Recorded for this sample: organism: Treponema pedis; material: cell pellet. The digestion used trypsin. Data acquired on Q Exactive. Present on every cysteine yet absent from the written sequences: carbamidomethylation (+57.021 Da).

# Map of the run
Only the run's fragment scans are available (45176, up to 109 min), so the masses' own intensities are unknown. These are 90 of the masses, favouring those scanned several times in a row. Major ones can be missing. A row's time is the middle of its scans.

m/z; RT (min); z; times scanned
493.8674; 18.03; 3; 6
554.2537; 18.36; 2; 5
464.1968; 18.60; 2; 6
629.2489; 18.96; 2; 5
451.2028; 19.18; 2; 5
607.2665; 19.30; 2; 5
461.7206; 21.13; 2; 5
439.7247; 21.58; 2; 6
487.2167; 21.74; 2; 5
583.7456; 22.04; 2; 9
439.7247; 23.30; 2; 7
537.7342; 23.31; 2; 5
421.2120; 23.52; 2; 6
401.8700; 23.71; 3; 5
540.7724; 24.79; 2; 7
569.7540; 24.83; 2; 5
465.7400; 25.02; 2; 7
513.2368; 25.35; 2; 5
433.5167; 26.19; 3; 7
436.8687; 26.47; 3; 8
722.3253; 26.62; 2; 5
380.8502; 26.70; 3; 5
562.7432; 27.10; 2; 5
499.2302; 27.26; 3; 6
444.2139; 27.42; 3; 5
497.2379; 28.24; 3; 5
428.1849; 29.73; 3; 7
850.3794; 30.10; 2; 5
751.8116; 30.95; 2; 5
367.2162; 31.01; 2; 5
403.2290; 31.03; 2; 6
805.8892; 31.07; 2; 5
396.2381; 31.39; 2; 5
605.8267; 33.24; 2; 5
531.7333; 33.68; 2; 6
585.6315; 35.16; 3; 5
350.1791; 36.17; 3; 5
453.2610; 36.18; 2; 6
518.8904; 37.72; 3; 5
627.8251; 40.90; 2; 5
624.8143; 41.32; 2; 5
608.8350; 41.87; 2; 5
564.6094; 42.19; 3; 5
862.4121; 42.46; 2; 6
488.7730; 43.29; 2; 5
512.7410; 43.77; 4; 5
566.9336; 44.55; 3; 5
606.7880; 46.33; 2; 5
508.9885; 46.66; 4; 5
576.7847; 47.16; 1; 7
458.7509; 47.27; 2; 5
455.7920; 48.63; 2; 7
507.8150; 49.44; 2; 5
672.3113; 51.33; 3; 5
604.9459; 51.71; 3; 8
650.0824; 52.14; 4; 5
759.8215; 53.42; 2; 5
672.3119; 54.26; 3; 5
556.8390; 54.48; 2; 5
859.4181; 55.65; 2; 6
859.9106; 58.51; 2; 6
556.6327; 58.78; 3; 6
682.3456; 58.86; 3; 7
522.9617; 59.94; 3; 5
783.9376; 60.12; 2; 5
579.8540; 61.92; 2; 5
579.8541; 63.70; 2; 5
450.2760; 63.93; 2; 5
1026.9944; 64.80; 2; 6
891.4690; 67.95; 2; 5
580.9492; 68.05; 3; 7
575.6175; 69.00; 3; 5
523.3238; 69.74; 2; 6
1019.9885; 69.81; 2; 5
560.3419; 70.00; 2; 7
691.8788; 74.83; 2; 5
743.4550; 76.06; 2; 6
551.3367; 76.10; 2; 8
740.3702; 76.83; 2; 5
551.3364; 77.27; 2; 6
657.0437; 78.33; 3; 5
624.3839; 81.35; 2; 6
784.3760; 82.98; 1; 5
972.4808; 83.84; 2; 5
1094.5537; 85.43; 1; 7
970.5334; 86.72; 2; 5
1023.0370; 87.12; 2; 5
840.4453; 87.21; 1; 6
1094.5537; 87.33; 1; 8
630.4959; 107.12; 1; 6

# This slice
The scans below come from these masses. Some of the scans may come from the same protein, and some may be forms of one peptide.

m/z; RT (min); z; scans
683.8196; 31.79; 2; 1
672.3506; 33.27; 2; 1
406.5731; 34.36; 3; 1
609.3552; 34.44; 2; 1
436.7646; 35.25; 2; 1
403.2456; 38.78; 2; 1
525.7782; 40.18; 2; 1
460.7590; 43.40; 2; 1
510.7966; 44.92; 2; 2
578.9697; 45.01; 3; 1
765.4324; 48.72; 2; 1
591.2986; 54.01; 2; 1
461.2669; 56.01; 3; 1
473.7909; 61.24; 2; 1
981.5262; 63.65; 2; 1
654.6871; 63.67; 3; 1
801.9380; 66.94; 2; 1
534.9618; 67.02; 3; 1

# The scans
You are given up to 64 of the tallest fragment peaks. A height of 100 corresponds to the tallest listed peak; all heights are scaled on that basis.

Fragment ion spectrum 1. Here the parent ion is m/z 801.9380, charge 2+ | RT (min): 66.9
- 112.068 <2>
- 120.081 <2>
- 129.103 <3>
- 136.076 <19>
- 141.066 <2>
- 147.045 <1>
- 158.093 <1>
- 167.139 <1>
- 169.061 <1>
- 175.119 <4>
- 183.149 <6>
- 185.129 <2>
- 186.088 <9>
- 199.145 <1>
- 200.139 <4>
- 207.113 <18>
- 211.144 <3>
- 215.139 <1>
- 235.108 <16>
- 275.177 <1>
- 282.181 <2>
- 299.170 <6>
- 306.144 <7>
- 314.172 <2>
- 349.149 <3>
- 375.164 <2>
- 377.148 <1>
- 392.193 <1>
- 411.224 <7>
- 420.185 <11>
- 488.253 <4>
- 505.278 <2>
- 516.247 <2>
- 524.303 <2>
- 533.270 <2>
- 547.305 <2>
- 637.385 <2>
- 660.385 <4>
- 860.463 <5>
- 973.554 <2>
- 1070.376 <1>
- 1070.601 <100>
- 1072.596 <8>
Sequence: AYANIPLAEILCVR (confidence 99%)
From: Uncharacterized protein (TPE_2325, S6A917, Treponema pedis)
Interpreted peaks:
175.119 y1
547.305 y4
660.385 y5
860.463 y7
973.554 y8
1070.601 y9
235.108 b2
306.144 b3
420.185 b4
533.270 b5
158.093 y1-NH3
516.247 b5-NH3
207.113 a2
392.193 a4
505.278 a5
183.149 internal-IP-CO
185.129 internal-LA
186.088 internal-AN
211.144 internal-IP
282.181 internal-PLA
299.170 internal-ANI
314.172 internal-LAE
349.149 internal-YAN
411.224 internal-PLAE
136.076 imm. Y

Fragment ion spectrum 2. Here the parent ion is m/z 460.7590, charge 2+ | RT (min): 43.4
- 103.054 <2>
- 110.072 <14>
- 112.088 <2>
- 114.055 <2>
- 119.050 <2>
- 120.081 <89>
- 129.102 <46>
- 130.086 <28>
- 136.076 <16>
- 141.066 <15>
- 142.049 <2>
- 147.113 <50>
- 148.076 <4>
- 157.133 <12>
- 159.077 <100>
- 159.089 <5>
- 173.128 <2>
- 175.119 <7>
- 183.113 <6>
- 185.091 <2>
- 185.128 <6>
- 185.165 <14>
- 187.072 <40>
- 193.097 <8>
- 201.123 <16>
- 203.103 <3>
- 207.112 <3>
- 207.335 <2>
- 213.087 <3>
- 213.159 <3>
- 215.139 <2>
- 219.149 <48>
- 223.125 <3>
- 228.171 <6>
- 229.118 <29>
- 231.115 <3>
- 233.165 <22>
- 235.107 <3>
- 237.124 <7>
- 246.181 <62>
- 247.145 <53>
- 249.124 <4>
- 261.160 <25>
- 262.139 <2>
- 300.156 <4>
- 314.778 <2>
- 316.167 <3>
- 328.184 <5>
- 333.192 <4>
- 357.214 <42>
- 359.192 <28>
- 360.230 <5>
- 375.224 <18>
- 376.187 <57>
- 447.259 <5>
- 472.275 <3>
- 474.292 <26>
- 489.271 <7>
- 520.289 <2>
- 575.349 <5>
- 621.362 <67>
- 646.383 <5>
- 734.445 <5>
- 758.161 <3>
Sequence: DAIFVEVK (confidence 99%)
From: Uncharacterized protein (TPE_2325, S6A917, Treponema pedis)
Interpreted peaks:
147.113 y1
246.181 y2
375.224 y3
474.292 y4
621.362 y5
734.445 y6
187.072 b2
300.156 b3
129.102 y1-H2O
130.086 y1-NH3
228.171 y2-H2O
357.214 y3-H2O
159.077 a2
157.133 internal-AI-CO
185.128 internal-AI
201.123 internal-VE-CO
219.149 internal-FV-CO
229.118 internal-VE
233.165 internal-IF-CO
247.145 internal-FV
261.160 internal-IF
328.184 internal-VEV
360.230 internal-IFV
376.187 internal-FVE
489.271 internal-IFVE
120.081 imm. F

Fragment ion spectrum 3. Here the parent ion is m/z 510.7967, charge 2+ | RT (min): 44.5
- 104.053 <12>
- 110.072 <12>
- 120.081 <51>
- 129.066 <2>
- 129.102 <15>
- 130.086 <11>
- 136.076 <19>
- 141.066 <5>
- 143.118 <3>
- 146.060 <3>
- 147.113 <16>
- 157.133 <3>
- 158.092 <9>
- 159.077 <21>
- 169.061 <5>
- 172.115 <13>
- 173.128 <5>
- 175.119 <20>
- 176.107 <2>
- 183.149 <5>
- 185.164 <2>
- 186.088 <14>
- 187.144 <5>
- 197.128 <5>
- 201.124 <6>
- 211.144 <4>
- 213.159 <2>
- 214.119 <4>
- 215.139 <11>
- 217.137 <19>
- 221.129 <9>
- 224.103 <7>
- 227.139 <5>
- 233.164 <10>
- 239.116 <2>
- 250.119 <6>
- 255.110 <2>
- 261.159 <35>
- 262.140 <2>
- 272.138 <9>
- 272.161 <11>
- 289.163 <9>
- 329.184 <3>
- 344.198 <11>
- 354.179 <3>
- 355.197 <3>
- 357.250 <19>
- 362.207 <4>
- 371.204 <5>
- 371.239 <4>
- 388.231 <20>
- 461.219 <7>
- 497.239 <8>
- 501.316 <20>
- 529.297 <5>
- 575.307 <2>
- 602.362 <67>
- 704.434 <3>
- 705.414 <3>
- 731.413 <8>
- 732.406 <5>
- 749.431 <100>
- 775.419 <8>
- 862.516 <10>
Sequence: SAIFTIVNR (confidence 99%)
From: Nitrogen regulatory protein P-II (TPE_2802, S6A9B3, Treponema pedis)
Interpreted peaks:
175.119 y1
289.163 y2
388.231 y3
501.316 y4
602.362 y5
749.431 y6
862.516 y7
159.077 b2
272.161 b3
158.092 y1-NH3
272.138 y2-NH3
371.204 y3-NH3
732.406 y6-NH3
141.066 b2-H2O
185.164 internal-IV-CO
187.144 internal-TI-CO
197.128 internal-TI-H2O
213.159 internal-IV
214.119 internal-VN
215.139 internal-TI
233.164 internal-IF-CO
261.159 internal-IF
344.198 internal-IFT-H2O
362.207 internal-IFT
120.081 imm. F

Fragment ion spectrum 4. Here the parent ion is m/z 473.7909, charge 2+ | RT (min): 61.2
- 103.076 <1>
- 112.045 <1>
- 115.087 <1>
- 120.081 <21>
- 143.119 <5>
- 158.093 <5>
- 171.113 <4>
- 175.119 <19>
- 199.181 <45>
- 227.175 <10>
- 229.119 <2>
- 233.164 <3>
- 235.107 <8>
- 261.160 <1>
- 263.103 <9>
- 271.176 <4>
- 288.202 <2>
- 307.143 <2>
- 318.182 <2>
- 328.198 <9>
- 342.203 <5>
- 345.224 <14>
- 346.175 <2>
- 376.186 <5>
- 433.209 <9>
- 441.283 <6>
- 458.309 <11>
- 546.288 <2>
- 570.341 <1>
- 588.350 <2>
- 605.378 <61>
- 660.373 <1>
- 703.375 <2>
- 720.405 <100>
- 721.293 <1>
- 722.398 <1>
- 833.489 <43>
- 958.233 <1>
Sequence: ILDFLGIR (confidence 99%)
From: Nitrogen regulatory protein P-II (TPE_2802, S6A9B3, Treponema pedis)
Interpreted peaks:
175.119 y1
288.202 y2
345.224 y3
458.309 y4
605.378 y5
720.405 y6
833.489 y7
227.175 b2
342.203 b3
158.093 y1-NH3
271.176 y2-NH3
328.198 y3-NH3
441.283 y4-NH3
588.350 y5-NH3
703.375 y6-NH3
199.181 a2
143.119 internal-LG-CO
171.113 internal-LG
229.119 internal-LD
233.164 internal-FL-CO
235.107 internal-DF-CO
261.160 internal-FL
263.103 internal-DF
318.182 internal-FLG
376.186 internal-LDF
433.209 internal-DFLG
120.081 imm. F

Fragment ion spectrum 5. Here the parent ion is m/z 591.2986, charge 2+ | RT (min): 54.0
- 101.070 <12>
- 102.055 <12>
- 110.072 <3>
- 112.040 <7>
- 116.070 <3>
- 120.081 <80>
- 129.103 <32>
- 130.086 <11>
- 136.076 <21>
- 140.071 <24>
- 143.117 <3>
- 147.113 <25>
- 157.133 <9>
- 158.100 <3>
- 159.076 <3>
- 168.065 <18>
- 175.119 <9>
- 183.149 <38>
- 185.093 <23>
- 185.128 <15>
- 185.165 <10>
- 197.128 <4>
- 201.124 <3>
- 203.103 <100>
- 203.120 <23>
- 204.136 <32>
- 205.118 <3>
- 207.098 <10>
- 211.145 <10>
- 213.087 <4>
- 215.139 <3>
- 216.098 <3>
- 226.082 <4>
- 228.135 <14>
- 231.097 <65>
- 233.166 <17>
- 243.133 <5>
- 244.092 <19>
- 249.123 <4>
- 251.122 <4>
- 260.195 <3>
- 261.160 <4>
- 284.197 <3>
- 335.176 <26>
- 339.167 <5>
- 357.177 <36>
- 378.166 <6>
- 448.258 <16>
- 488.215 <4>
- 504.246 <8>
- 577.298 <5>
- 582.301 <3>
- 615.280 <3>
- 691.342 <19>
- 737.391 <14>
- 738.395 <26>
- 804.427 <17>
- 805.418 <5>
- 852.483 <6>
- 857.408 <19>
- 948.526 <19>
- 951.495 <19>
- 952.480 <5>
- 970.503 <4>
Sequence: TEFLNELMGK (confidence 99%)
From: Nitrogen regulatory protein P-II (TPE_2802, S6A9B3, Treponema pedis)
Interpreted peaks:
147.113 y1
204.136 y2
335.176 y3
448.258 y4
577.298 y5
691.342 y6
804.427 y7
951.495 y8
231.097 b2
378.166 b3
129.103 y1-H2O
130.086 y1-NH3
213.087 b2-H2O
203.103 a2
215.139 internal-EL-CO
216.098 internal-NE-CO
226.082 internal-NE-H2O
228.135 internal-LN
233.166 internal-FL-CO
243.133 internal-EL
244.092 internal-NE
261.160 internal-FL
339.167 internal-LNE-H2O
357.177 internal-LNE
488.215 internal-NELM
504.246 internal-EFLN
102.055 imm. E
120.081 imm. F

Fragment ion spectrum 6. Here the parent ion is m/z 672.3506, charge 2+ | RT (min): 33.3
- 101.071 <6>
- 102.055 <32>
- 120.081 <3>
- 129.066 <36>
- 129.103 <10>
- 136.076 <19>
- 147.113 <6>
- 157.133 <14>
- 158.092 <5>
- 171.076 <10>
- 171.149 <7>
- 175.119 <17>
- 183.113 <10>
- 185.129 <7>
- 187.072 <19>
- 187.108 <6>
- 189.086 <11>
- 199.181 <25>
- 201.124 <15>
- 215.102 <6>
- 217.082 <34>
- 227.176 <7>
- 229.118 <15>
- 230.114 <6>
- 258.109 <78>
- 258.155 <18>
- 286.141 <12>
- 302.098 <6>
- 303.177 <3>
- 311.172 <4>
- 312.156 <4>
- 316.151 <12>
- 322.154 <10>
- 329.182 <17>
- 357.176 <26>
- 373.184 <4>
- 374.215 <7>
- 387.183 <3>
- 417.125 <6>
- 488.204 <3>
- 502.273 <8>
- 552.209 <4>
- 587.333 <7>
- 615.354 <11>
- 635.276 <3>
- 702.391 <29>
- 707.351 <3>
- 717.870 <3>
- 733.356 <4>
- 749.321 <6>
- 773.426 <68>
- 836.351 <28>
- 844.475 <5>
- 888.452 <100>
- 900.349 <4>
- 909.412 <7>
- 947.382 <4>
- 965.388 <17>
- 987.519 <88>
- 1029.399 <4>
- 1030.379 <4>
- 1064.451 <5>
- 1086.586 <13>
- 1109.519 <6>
Sequence: AGEVVDASLQAGAR (confidence 99%)
From: Nitrogen regulatory protein P-II (TPE_2802, S6A9B3, Treponema pedis)
Interpreted peaks:
175.119 y1
303.177 y3
374.215 y4
502.273 y5
615.354 y6
702.391 y7
773.426 y8
888.452 y9
987.519 y10
1086.586 y11
129.066 b2
258.109 b3
357.176 b4
158.092 y1-NH3
101.071 a2
230.114 a3
329.182 a4
183.113 internal-SL-H2O
187.072 internal-GE
187.108 internal-VD-CO
201.124 internal-SL
215.102 internal-VD
229.118 internal-EV
286.141 internal-GEV
102.055 imm. E
Likely interfering peptide: TDVESNFDDM[Oxidation]R, 2+, precursor 672.77. Ions: b2 217.082, b3 316.151, y2 322.154, y4 552.209, y7 900.349, y8 1029.399

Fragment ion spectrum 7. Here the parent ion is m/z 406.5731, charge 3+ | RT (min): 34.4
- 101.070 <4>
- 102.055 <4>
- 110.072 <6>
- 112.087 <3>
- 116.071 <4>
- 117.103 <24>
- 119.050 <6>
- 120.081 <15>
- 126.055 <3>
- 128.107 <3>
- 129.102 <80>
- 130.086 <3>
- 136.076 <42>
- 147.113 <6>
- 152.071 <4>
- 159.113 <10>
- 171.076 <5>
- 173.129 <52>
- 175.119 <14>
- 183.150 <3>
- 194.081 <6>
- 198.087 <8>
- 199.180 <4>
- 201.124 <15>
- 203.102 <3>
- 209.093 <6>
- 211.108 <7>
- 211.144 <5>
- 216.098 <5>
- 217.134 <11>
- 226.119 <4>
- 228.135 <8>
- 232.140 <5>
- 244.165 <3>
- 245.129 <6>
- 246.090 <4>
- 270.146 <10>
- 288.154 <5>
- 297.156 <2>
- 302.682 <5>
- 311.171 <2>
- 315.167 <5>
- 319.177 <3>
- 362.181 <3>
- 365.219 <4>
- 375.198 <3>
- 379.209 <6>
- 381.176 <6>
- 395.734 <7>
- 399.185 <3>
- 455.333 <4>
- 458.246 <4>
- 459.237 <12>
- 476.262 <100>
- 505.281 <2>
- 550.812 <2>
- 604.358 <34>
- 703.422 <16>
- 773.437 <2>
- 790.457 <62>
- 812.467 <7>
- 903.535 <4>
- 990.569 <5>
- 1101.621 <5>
Sequence: VQSISVKPFGR (confidence 99%)
From: Uncharacterized protein (TPE_2325, S6A917, Treponema pedis)
Interpreted peaks:
175.119 y1
232.140 y2
379.209 y3
476.262 y4
604.358 y5
302.682 y5²⁺
703.422 y6
790.457 y7
395.734 y7²⁺
903.535 y8
990.569 y9
228.135 b2
315.167 b3
362.181 y3-NH3
459.237 y4-NH3
773.437 y7-NH3
550.812 y10-H2O²⁺
211.108 b2-NH3
297.156 b3-H2O
173.129 internal-SI-CO
198.087 internal-QS-H2O
201.124 internal-SI
216.098 internal-QS
217.134 internal-PF-CO
245.129 internal-PF
270.146 internal-SIS-H2O
288.154 internal-SIS
101.070 imm. Q
112.087 imm. R-NH3
120.081 imm. F

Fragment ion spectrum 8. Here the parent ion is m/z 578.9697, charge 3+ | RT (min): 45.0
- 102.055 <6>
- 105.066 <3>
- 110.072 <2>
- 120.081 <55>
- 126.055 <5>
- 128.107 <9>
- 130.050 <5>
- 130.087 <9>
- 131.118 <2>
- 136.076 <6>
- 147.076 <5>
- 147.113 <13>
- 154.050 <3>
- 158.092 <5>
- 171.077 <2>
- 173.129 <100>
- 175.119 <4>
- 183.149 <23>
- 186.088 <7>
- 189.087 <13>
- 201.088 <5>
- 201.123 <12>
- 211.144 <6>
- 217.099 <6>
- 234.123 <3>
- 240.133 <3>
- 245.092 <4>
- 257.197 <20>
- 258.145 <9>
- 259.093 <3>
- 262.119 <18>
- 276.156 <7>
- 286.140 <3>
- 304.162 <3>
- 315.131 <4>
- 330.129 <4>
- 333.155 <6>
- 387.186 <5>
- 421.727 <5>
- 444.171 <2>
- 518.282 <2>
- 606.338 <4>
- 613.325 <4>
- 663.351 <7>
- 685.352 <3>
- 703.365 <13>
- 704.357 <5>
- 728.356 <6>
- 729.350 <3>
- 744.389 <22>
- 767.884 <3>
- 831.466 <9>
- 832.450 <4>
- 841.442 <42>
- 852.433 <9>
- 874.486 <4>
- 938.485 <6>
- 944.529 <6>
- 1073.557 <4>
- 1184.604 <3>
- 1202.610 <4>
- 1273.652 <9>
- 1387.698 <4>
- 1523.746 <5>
Sequence: SIFNAEEIKGQLEEK (confidence 99%)
From: Uncharacterized protein (TPE_2325, S6A917, Treponema pedis)
Interpreted peaks:
147.113 y1
276.156 y2
518.282 y4
703.365 y6
831.466 y7
944.529 y8
1202.610 y10
1273.652 y11
1387.698 y12
767.884 y13²⁺
201.123 b2
130.087 y1-NH3
258.145 y2-H2O
387.186 y3-H2O
685.352 y6-H2O
1184.604 y10-H2O
173.129 a2
158.092 internal-NA-CO
186.088 internal-NA
201.088 internal-AE
234.123 internal-FN-CO
259.093 internal-EE
262.119 internal-FN
315.131 internal-NAE
330.129 internal-AEE
333.155 internal-FNA
444.171 internal-NAEE
102.055 imm. E
120.081 imm. F

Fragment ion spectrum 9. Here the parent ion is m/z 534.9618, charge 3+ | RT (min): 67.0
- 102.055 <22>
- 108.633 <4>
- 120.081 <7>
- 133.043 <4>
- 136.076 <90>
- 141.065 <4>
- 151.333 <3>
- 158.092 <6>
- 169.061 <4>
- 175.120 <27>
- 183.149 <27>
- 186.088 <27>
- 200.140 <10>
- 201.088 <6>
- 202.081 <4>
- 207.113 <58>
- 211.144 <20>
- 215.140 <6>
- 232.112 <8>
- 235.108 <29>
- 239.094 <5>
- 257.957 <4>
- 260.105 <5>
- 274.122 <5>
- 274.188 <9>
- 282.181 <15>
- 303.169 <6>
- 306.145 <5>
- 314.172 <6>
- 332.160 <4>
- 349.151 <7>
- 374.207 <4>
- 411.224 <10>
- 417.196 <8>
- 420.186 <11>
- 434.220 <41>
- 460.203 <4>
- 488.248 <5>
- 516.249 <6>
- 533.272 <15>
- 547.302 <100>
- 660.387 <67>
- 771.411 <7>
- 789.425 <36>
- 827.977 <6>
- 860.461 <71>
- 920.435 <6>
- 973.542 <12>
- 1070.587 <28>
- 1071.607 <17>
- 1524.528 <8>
Same neutral mass as scan 1, at another charge and at about the same time. Shared peaks include scan 1's b4, b5, y1, y4, y5, y7, y8 and y9.
Sequence: AYANIPLAEILCVR (confidence 99%)
From: Uncharacterized protein (TPE_2325, S6A917, Treponema pedis)
Interpreted peaks:
175.120 y1
274.188 y2
434.220 y3
547.302 y4
660.387 y5
789.425 y6
860.461 y7
973.542 y8
1070.587 y9
235.108 b2
306.145 b3
420.186 b4
533.272 b5
158.092 y1-NH3
417.196 y3-NH3
771.411 y6-H2O
516.249 b5-NH3
207.113 a2
183.149 internal-IP-CO
186.088 internal-AN
201.088 internal-AE
211.144 internal-IP
232.112 internal-CV-CO
260.105 internal-CV
274.122 internal-LC
282.181 internal-PLA
314.172 internal-LAE
349.151 internal-YAN
411.224 internal-PLAE
102.055 imm. E
133.043 imm. C(cam)
136.076 imm. Y

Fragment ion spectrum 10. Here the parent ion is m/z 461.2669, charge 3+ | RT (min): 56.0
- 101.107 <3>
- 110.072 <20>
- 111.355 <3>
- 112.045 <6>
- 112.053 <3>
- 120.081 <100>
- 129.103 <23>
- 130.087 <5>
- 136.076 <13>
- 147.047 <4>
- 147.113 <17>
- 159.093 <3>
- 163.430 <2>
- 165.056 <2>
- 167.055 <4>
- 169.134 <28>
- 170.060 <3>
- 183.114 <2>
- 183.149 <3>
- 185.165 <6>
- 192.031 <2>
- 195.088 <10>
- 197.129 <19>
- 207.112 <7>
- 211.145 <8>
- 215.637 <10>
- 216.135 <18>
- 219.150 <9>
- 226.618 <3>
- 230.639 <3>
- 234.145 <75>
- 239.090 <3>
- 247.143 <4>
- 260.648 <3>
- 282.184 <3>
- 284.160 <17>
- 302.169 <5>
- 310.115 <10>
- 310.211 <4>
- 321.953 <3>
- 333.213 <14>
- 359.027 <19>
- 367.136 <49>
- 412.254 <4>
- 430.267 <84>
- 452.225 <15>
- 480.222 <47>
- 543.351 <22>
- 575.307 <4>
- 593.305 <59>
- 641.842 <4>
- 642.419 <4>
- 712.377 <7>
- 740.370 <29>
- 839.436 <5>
Sequence: DGHGILFVLPVSK (confidence 99%)
From: Nitrogen regulatory protein P-II (TPE_2802, S6A9B3, Treponema pedis)
Interpreted peaks:
147.113 y1
234.145 y2
333.213 y3
430.267 y4
215.637 y4²⁺
543.351 y5
642.419 y6
310.115 b3
367.136 b4
480.222 b5
593.305 b6
740.370 b7
839.436 b8
129.103 y1-H2O
130.087 y1-NH3
216.135 y2-H2O
412.254 y4-H2O
452.225 a5
712.377 a7
169.134 internal-PV-CO
183.149 internal-LP-CO
195.088 internal-GH
197.129 internal-PV
211.145 internal-LP
219.150 internal-FV-CO
247.143 internal-FV
284.160 internal-PVS
310.211 internal-VLP
101.107 imm. K
110.072 imm. H
120.081 imm. F

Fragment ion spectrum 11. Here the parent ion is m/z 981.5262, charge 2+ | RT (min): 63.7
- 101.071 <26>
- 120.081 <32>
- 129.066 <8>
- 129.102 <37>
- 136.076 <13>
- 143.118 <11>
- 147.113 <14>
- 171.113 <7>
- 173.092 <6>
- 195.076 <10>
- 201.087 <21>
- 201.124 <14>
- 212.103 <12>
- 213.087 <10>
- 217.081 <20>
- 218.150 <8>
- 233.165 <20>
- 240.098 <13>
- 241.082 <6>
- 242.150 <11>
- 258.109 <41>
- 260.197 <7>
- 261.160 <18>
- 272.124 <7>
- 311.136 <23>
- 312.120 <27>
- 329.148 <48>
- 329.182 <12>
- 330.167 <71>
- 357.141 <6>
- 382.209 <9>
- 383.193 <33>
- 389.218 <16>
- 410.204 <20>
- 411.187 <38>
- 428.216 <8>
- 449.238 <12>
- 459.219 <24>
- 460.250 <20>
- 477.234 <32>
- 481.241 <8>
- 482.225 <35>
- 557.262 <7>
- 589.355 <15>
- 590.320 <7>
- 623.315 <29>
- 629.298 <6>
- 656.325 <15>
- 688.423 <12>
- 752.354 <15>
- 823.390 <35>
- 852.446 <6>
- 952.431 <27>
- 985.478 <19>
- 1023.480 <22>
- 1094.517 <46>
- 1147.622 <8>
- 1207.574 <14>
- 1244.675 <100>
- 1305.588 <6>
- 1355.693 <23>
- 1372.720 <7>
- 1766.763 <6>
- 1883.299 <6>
Sequence: TDIFIQPSGDTVVTLDIK (confidence 99%)
From: Uncharacterized protein (TPE_2325, S6A917, Treponema pedis)
Interpreted peaks:
147.113 y1
260.197 y2
589.355 y5
688.423 y6
1147.622 y11
1244.675 y12
217.081 b2
330.167 b3
477.234 b4
590.320 b5
129.102 y1-H2O
1355.693 b13-H2O
449.238 a4
357.141 internal-PSGD
389.218 internal-FIQ
101.071 imm. Q
120.081 imm. F
Likely interfering peptide: QEAVAFAESIKEDAQDIAAEAEYNQAK, 3+, precursor 980.47. Ions: y2 218.150, b2 258.109, b3 329.148, b4 428.216, y4 460.250, y5 623.315, y6 752.354, y7 823.390, y9 1023.480, y10 1094.517

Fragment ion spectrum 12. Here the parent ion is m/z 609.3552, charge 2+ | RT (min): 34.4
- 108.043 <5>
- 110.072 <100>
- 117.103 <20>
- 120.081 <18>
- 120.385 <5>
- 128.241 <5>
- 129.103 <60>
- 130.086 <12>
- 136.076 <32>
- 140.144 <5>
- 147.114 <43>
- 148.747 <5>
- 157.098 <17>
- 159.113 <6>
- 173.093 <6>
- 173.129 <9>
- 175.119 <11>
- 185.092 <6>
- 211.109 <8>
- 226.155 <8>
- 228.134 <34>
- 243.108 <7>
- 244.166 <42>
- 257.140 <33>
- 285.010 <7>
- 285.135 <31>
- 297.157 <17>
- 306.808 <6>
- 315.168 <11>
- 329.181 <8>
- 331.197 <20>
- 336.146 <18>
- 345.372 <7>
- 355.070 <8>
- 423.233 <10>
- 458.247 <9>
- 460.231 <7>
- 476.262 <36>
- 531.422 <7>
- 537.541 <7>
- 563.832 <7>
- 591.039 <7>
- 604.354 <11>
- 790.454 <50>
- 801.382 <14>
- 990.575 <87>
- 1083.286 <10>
The same neutral mass as scan 7, at another charge and at about the same time. Recurring here: that scan's b2, b3, y1, y4, y5, y7 and y9.
Sequence: VQSISVKPFGR (confidence 99%)
From: Uncharacterized protein (TPE_2325, S6A917, Treponema pedis)
Interpreted peaks:
175.119 y1
476.262 y4
604.354 y5
790.454 y7
990.575 y9
228.134 b2
315.168 b3
211.109 b2-NH3
297.157 b3-H2O
329.181 internal-QSI
120.081 imm. F

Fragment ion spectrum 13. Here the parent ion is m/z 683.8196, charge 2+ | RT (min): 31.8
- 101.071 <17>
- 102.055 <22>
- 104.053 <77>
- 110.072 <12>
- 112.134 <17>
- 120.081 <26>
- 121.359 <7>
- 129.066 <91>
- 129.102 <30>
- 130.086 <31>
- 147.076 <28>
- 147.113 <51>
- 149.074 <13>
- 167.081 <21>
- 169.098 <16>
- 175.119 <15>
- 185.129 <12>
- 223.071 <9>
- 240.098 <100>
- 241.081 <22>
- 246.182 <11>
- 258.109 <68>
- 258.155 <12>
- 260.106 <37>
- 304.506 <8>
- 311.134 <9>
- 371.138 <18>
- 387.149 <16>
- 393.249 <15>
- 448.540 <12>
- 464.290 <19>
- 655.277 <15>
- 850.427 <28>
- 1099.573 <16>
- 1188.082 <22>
Sequence: EQMQEEQAFVK (confidence 99%)
From: Uncharacterized protein (TPE_2325, S6A917, Treponema pedis)
Interpreted peaks:
147.113 y1
246.182 y2
393.249 y3
464.290 y4
850.427 y7
258.109 b2
129.102 y1-H2O
130.086 y1-NH3
240.098 b2-H2O
241.081 b2-NH3
371.138 b3-H2O
102.055 a1
260.106 internal-QM
387.149 internal-QEE
101.071 imm. Q
104.053 imm. M
120.081 imm. F

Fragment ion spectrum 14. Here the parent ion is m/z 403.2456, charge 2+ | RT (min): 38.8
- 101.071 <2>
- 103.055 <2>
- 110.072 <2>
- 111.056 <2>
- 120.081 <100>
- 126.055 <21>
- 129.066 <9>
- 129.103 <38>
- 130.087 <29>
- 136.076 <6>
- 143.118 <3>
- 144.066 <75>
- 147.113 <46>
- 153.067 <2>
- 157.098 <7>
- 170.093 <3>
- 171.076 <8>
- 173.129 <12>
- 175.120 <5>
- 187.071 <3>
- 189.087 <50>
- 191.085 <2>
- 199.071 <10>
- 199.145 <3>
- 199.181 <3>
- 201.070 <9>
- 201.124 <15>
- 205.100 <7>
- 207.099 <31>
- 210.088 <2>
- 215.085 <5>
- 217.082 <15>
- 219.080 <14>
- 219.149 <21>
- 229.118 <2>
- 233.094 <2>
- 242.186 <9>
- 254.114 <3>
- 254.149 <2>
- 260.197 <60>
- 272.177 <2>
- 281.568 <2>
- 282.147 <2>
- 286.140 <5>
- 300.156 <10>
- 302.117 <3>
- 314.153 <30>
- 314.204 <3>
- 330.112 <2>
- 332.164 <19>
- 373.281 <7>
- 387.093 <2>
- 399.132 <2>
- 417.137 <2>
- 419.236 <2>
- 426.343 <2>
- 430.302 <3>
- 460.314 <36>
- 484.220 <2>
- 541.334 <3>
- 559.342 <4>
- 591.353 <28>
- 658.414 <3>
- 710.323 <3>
Sequence: FVEGILK (confidence 50%) or VFEGIIK (confidence 45%)
From: Flavodoxin (TPE_1376, S6A3U6, Treponema pedis), if the peptide is right
Interpreted peaks, assuming the first:
147.113 y1
260.197 y2
373.281 y3
430.302 y4
559.342 y5
658.414 y6
129.103 y1-H2O
130.087 y1-NH3
242.186 y2-H2O
541.334 y5-H2O
219.149 a2
282.147 internal-EGI-H2O
286.140 internal-VEG
300.156 internal-EGI
120.081 imm. F

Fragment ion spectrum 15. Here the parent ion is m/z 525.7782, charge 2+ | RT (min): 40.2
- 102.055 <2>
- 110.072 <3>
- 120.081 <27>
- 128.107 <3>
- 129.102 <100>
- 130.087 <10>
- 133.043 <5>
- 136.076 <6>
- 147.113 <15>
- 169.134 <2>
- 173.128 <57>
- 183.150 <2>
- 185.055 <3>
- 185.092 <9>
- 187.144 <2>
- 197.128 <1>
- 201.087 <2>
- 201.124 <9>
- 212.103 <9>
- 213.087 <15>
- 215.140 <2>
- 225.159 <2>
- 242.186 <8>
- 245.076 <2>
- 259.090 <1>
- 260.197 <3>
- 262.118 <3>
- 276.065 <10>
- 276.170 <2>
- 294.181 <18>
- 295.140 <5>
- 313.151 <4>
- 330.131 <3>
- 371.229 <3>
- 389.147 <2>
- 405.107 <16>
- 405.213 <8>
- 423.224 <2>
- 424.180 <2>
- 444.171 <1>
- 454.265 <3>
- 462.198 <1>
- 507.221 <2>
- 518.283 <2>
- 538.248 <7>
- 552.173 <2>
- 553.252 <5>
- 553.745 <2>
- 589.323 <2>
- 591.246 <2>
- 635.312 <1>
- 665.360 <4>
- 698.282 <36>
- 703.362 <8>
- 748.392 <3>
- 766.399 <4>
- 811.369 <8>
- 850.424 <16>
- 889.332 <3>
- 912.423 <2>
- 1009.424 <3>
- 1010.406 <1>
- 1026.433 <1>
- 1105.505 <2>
Compared with scan 8, this peptide measures about 684.35 Da lighter. Recurring here: scan 8's b2 and y1. Moved by the same mass: scan 8's y12 to 703.362 (y6 here).
Sequence: SIFNAEEIK (confidence 99%)
From: Uncharacterized protein (TPE_2325, S6A917, Treponema pedis)
Interpreted peaks:
147.113 y1
260.197 y2
518.283 y4
589.323 y5
703.362 y6
850.424 y7
201.124 b2
129.102 y1-H2O
130.087 y1-NH3
242.186 y2-H2O
371.229 y3-H2O
173.128 a2
330.131 internal-AEE
444.171 internal-NAEE
462.198 internal-FNAE
102.055 imm. E
120.081 imm. F

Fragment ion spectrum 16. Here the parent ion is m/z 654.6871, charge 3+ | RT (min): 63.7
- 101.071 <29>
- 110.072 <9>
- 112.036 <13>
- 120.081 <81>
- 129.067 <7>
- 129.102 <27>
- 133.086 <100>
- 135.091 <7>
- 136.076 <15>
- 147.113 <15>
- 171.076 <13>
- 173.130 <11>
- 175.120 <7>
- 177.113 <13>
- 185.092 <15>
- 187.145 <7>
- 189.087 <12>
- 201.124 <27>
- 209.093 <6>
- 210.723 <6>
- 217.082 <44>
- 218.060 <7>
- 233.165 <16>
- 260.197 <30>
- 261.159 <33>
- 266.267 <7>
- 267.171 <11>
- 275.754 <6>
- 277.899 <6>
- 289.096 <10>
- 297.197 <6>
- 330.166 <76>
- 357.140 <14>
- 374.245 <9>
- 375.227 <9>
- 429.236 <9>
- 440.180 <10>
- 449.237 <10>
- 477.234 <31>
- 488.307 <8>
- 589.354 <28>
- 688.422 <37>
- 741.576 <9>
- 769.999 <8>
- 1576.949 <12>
Same neutral mass as scan 11, at another charge and at about the same time. The peaks in common include scan 11's b2, b3, b4, y1, y2, y5 and y6.
Sequence: TDIFIQPSGDTVVTLDIK (confidence 99%)
From: Uncharacterized protein (TPE_2325, S6A917, Treponema pedis)
Interpreted peaks:
147.113 y1
260.197 y2
375.227 y3
488.307 y4
589.354 y5
688.422 y6
217.082 b2
330.166 b3
477.234 b4
129.102 y1-H2O
189.087 a2
449.237 a4
173.130 internal-TV-CO
185.092 internal-PS
201.124 internal-TV
233.165 internal-IF-CO
261.159 internal-IF
357.140 internal-PSGD
374.245 internal-IFI
429.236 internal-VTLD
101.071 imm. Q
120.081 imm. F

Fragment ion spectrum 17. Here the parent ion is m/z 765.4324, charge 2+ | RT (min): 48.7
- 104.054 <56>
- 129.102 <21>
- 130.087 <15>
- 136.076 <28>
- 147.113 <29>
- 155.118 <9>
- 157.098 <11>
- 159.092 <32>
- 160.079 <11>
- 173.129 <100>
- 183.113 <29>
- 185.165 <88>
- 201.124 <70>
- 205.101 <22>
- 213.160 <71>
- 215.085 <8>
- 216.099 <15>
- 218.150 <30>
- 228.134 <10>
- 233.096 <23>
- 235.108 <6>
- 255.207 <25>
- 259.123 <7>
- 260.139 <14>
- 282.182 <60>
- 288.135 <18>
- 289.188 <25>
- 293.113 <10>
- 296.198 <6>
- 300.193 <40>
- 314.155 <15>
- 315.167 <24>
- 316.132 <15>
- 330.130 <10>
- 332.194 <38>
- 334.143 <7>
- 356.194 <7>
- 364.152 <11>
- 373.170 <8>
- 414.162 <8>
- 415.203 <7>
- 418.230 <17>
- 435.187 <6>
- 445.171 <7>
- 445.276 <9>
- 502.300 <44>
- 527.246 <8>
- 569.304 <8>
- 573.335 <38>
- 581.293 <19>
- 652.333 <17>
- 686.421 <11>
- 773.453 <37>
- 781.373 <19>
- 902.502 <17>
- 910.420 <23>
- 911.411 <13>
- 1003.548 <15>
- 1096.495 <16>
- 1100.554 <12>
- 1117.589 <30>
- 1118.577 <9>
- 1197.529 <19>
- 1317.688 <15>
Sequence: VLSINTESLAGINAK (confidence 99%)
From: Uncharacterized protein (TPE_2325, S6A917, Treponema pedis)
Interpreted peaks:
147.113 y1
218.150 y2
332.194 y3
445.276 y4
502.300 y5
573.335 y6
686.421 y7
773.453 y8
902.502 y9
1003.548 y10
1117.589 y11
1317.688 y13
213.160 b2
300.193 b3
129.102 y1-H2O
130.087 y1-NH3
201.124 y2-NH3
315.167 y3-NH3
1100.554 y11-NH3
282.182 b3-H2O
185.165 a2
216.099 internal-NT
228.134 internal-IN
356.194 internal-AGIN
Likely interfering peptide: VTMTWEEAYEAAK, 2+, precursor 764.85. Ions: y3 289.188, y4 418.230, y5 581.293, y6 652.333, y7 781.373, y8 910.420, y9 1096.495

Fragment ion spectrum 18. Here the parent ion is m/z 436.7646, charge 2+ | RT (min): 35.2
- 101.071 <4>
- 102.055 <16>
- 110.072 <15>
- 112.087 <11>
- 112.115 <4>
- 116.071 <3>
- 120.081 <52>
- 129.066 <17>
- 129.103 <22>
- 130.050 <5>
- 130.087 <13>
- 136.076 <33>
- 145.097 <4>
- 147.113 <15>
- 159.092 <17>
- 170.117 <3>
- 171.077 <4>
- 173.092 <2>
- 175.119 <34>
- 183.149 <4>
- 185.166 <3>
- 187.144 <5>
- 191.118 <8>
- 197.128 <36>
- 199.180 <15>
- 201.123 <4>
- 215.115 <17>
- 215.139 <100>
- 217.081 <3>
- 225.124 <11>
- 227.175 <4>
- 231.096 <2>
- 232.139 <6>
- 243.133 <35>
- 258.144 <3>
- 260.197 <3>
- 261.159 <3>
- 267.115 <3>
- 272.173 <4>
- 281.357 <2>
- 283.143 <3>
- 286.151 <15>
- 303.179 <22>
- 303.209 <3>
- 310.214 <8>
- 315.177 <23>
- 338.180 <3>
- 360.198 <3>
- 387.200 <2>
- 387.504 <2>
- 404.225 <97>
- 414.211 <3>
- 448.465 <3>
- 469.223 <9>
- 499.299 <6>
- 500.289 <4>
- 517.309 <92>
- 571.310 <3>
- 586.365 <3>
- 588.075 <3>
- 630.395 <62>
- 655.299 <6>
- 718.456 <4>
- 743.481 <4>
Sequence: ELILTAGR (confidence 99%)
From: Nitrogen regulatory protein P-II (TPE_2802, S6A9B3, Treponema pedis)
Interpreted peaks:
175.119 y1
232.139 y2
303.179 y3
404.225 y4
517.309 y5
630.395 y6
743.481 y7
243.133 b2
215.115 y2-NH3
286.151 y3-NH3
387.200 y4-NH3
499.299 y5-H2O
500.289 y5-NH3
225.124 b2-H2O
102.055 a1
215.139 a2
101.071 internal-AG-CO
129.066 internal-AG
145.097 internal-TA-CO
173.092 internal-TA
199.180 internal-LI-CO
227.175 internal-LI
112.087 imm. R-NH3

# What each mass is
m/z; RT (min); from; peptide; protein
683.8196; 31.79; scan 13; EQMQEEQAFVK; Uncharacterized protein (S6A917)
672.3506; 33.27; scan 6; AGEVVDASLQAGAR; Nitrogen regulatory protein P-II (S6A9B3)
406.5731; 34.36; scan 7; VQSISVKPFGR; Uncharacterized protein (S6A917)
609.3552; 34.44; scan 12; VQSISVKPFGR; Uncharacterized protein (S6A917)
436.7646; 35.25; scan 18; ELILTAGR; Nitrogen regulatory protein P-II (S6A9B3)
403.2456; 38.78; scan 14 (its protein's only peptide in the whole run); FVEGILK (uncertain); Flavodoxin (S6A3U6), if the peptide is right (rests on one peptide)
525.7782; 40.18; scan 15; SIFNAEEIK; Uncharacterized protein (S6A917)
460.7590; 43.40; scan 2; DAIFVEVK; Uncharacterized protein (S6A917)
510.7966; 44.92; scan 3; SAIFTIVNR; Nitrogen regulatory protein P-II (S6A9B3)
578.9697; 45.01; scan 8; SIFNAEEIKGQLEEK; Uncharacterized protein (S6A917)
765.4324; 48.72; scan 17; VLSINTESLAGINAK; Uncharacterized protein (S6A917)
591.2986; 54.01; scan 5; TEFLNELMGK; Nitrogen regulatory protein P-II (S6A9B3)
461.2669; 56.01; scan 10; DGHGILFVLPVSK; Nitrogen regulatory protein P-II (S6A9B3)
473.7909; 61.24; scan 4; ILDFLGIR; Nitrogen regulatory protein P-II (S6A9B3)
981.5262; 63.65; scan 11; TDIFIQPSGDTVVTLDIK; Uncharacterized protein (S6A917)
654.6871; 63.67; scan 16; TDIFIQPSGDTVVTLDIK; Uncharacterized protein (S6A917)
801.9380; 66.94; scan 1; AYANIPLAEILCVR; Uncharacterized protein (S6A917)
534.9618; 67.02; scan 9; AYANIPLAEILCVR; Uncharacterized protein (S6A917)

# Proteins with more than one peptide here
- Scans 1, 2, 7, 8, 9, 11, 12, 13, 15, 16 and 17: 8 peptides of Uncharacterized protein (TPE_2325, S6A917, Treponema pedis). These scans cover residues 46-63, 88-102, 106-120, 126-136, 217-227 and 235-256 of its 259 residues.
- Scans 3, 4, 5, 6, 10 and 18: 6 peptides of Nitrogen regulatory protein P-II (TPE_2802, S6A9B3, Treponema pedis). These scans cover residues 44-51, 56-73, 122-130, 133-146 and 201-213 of its 218 residues.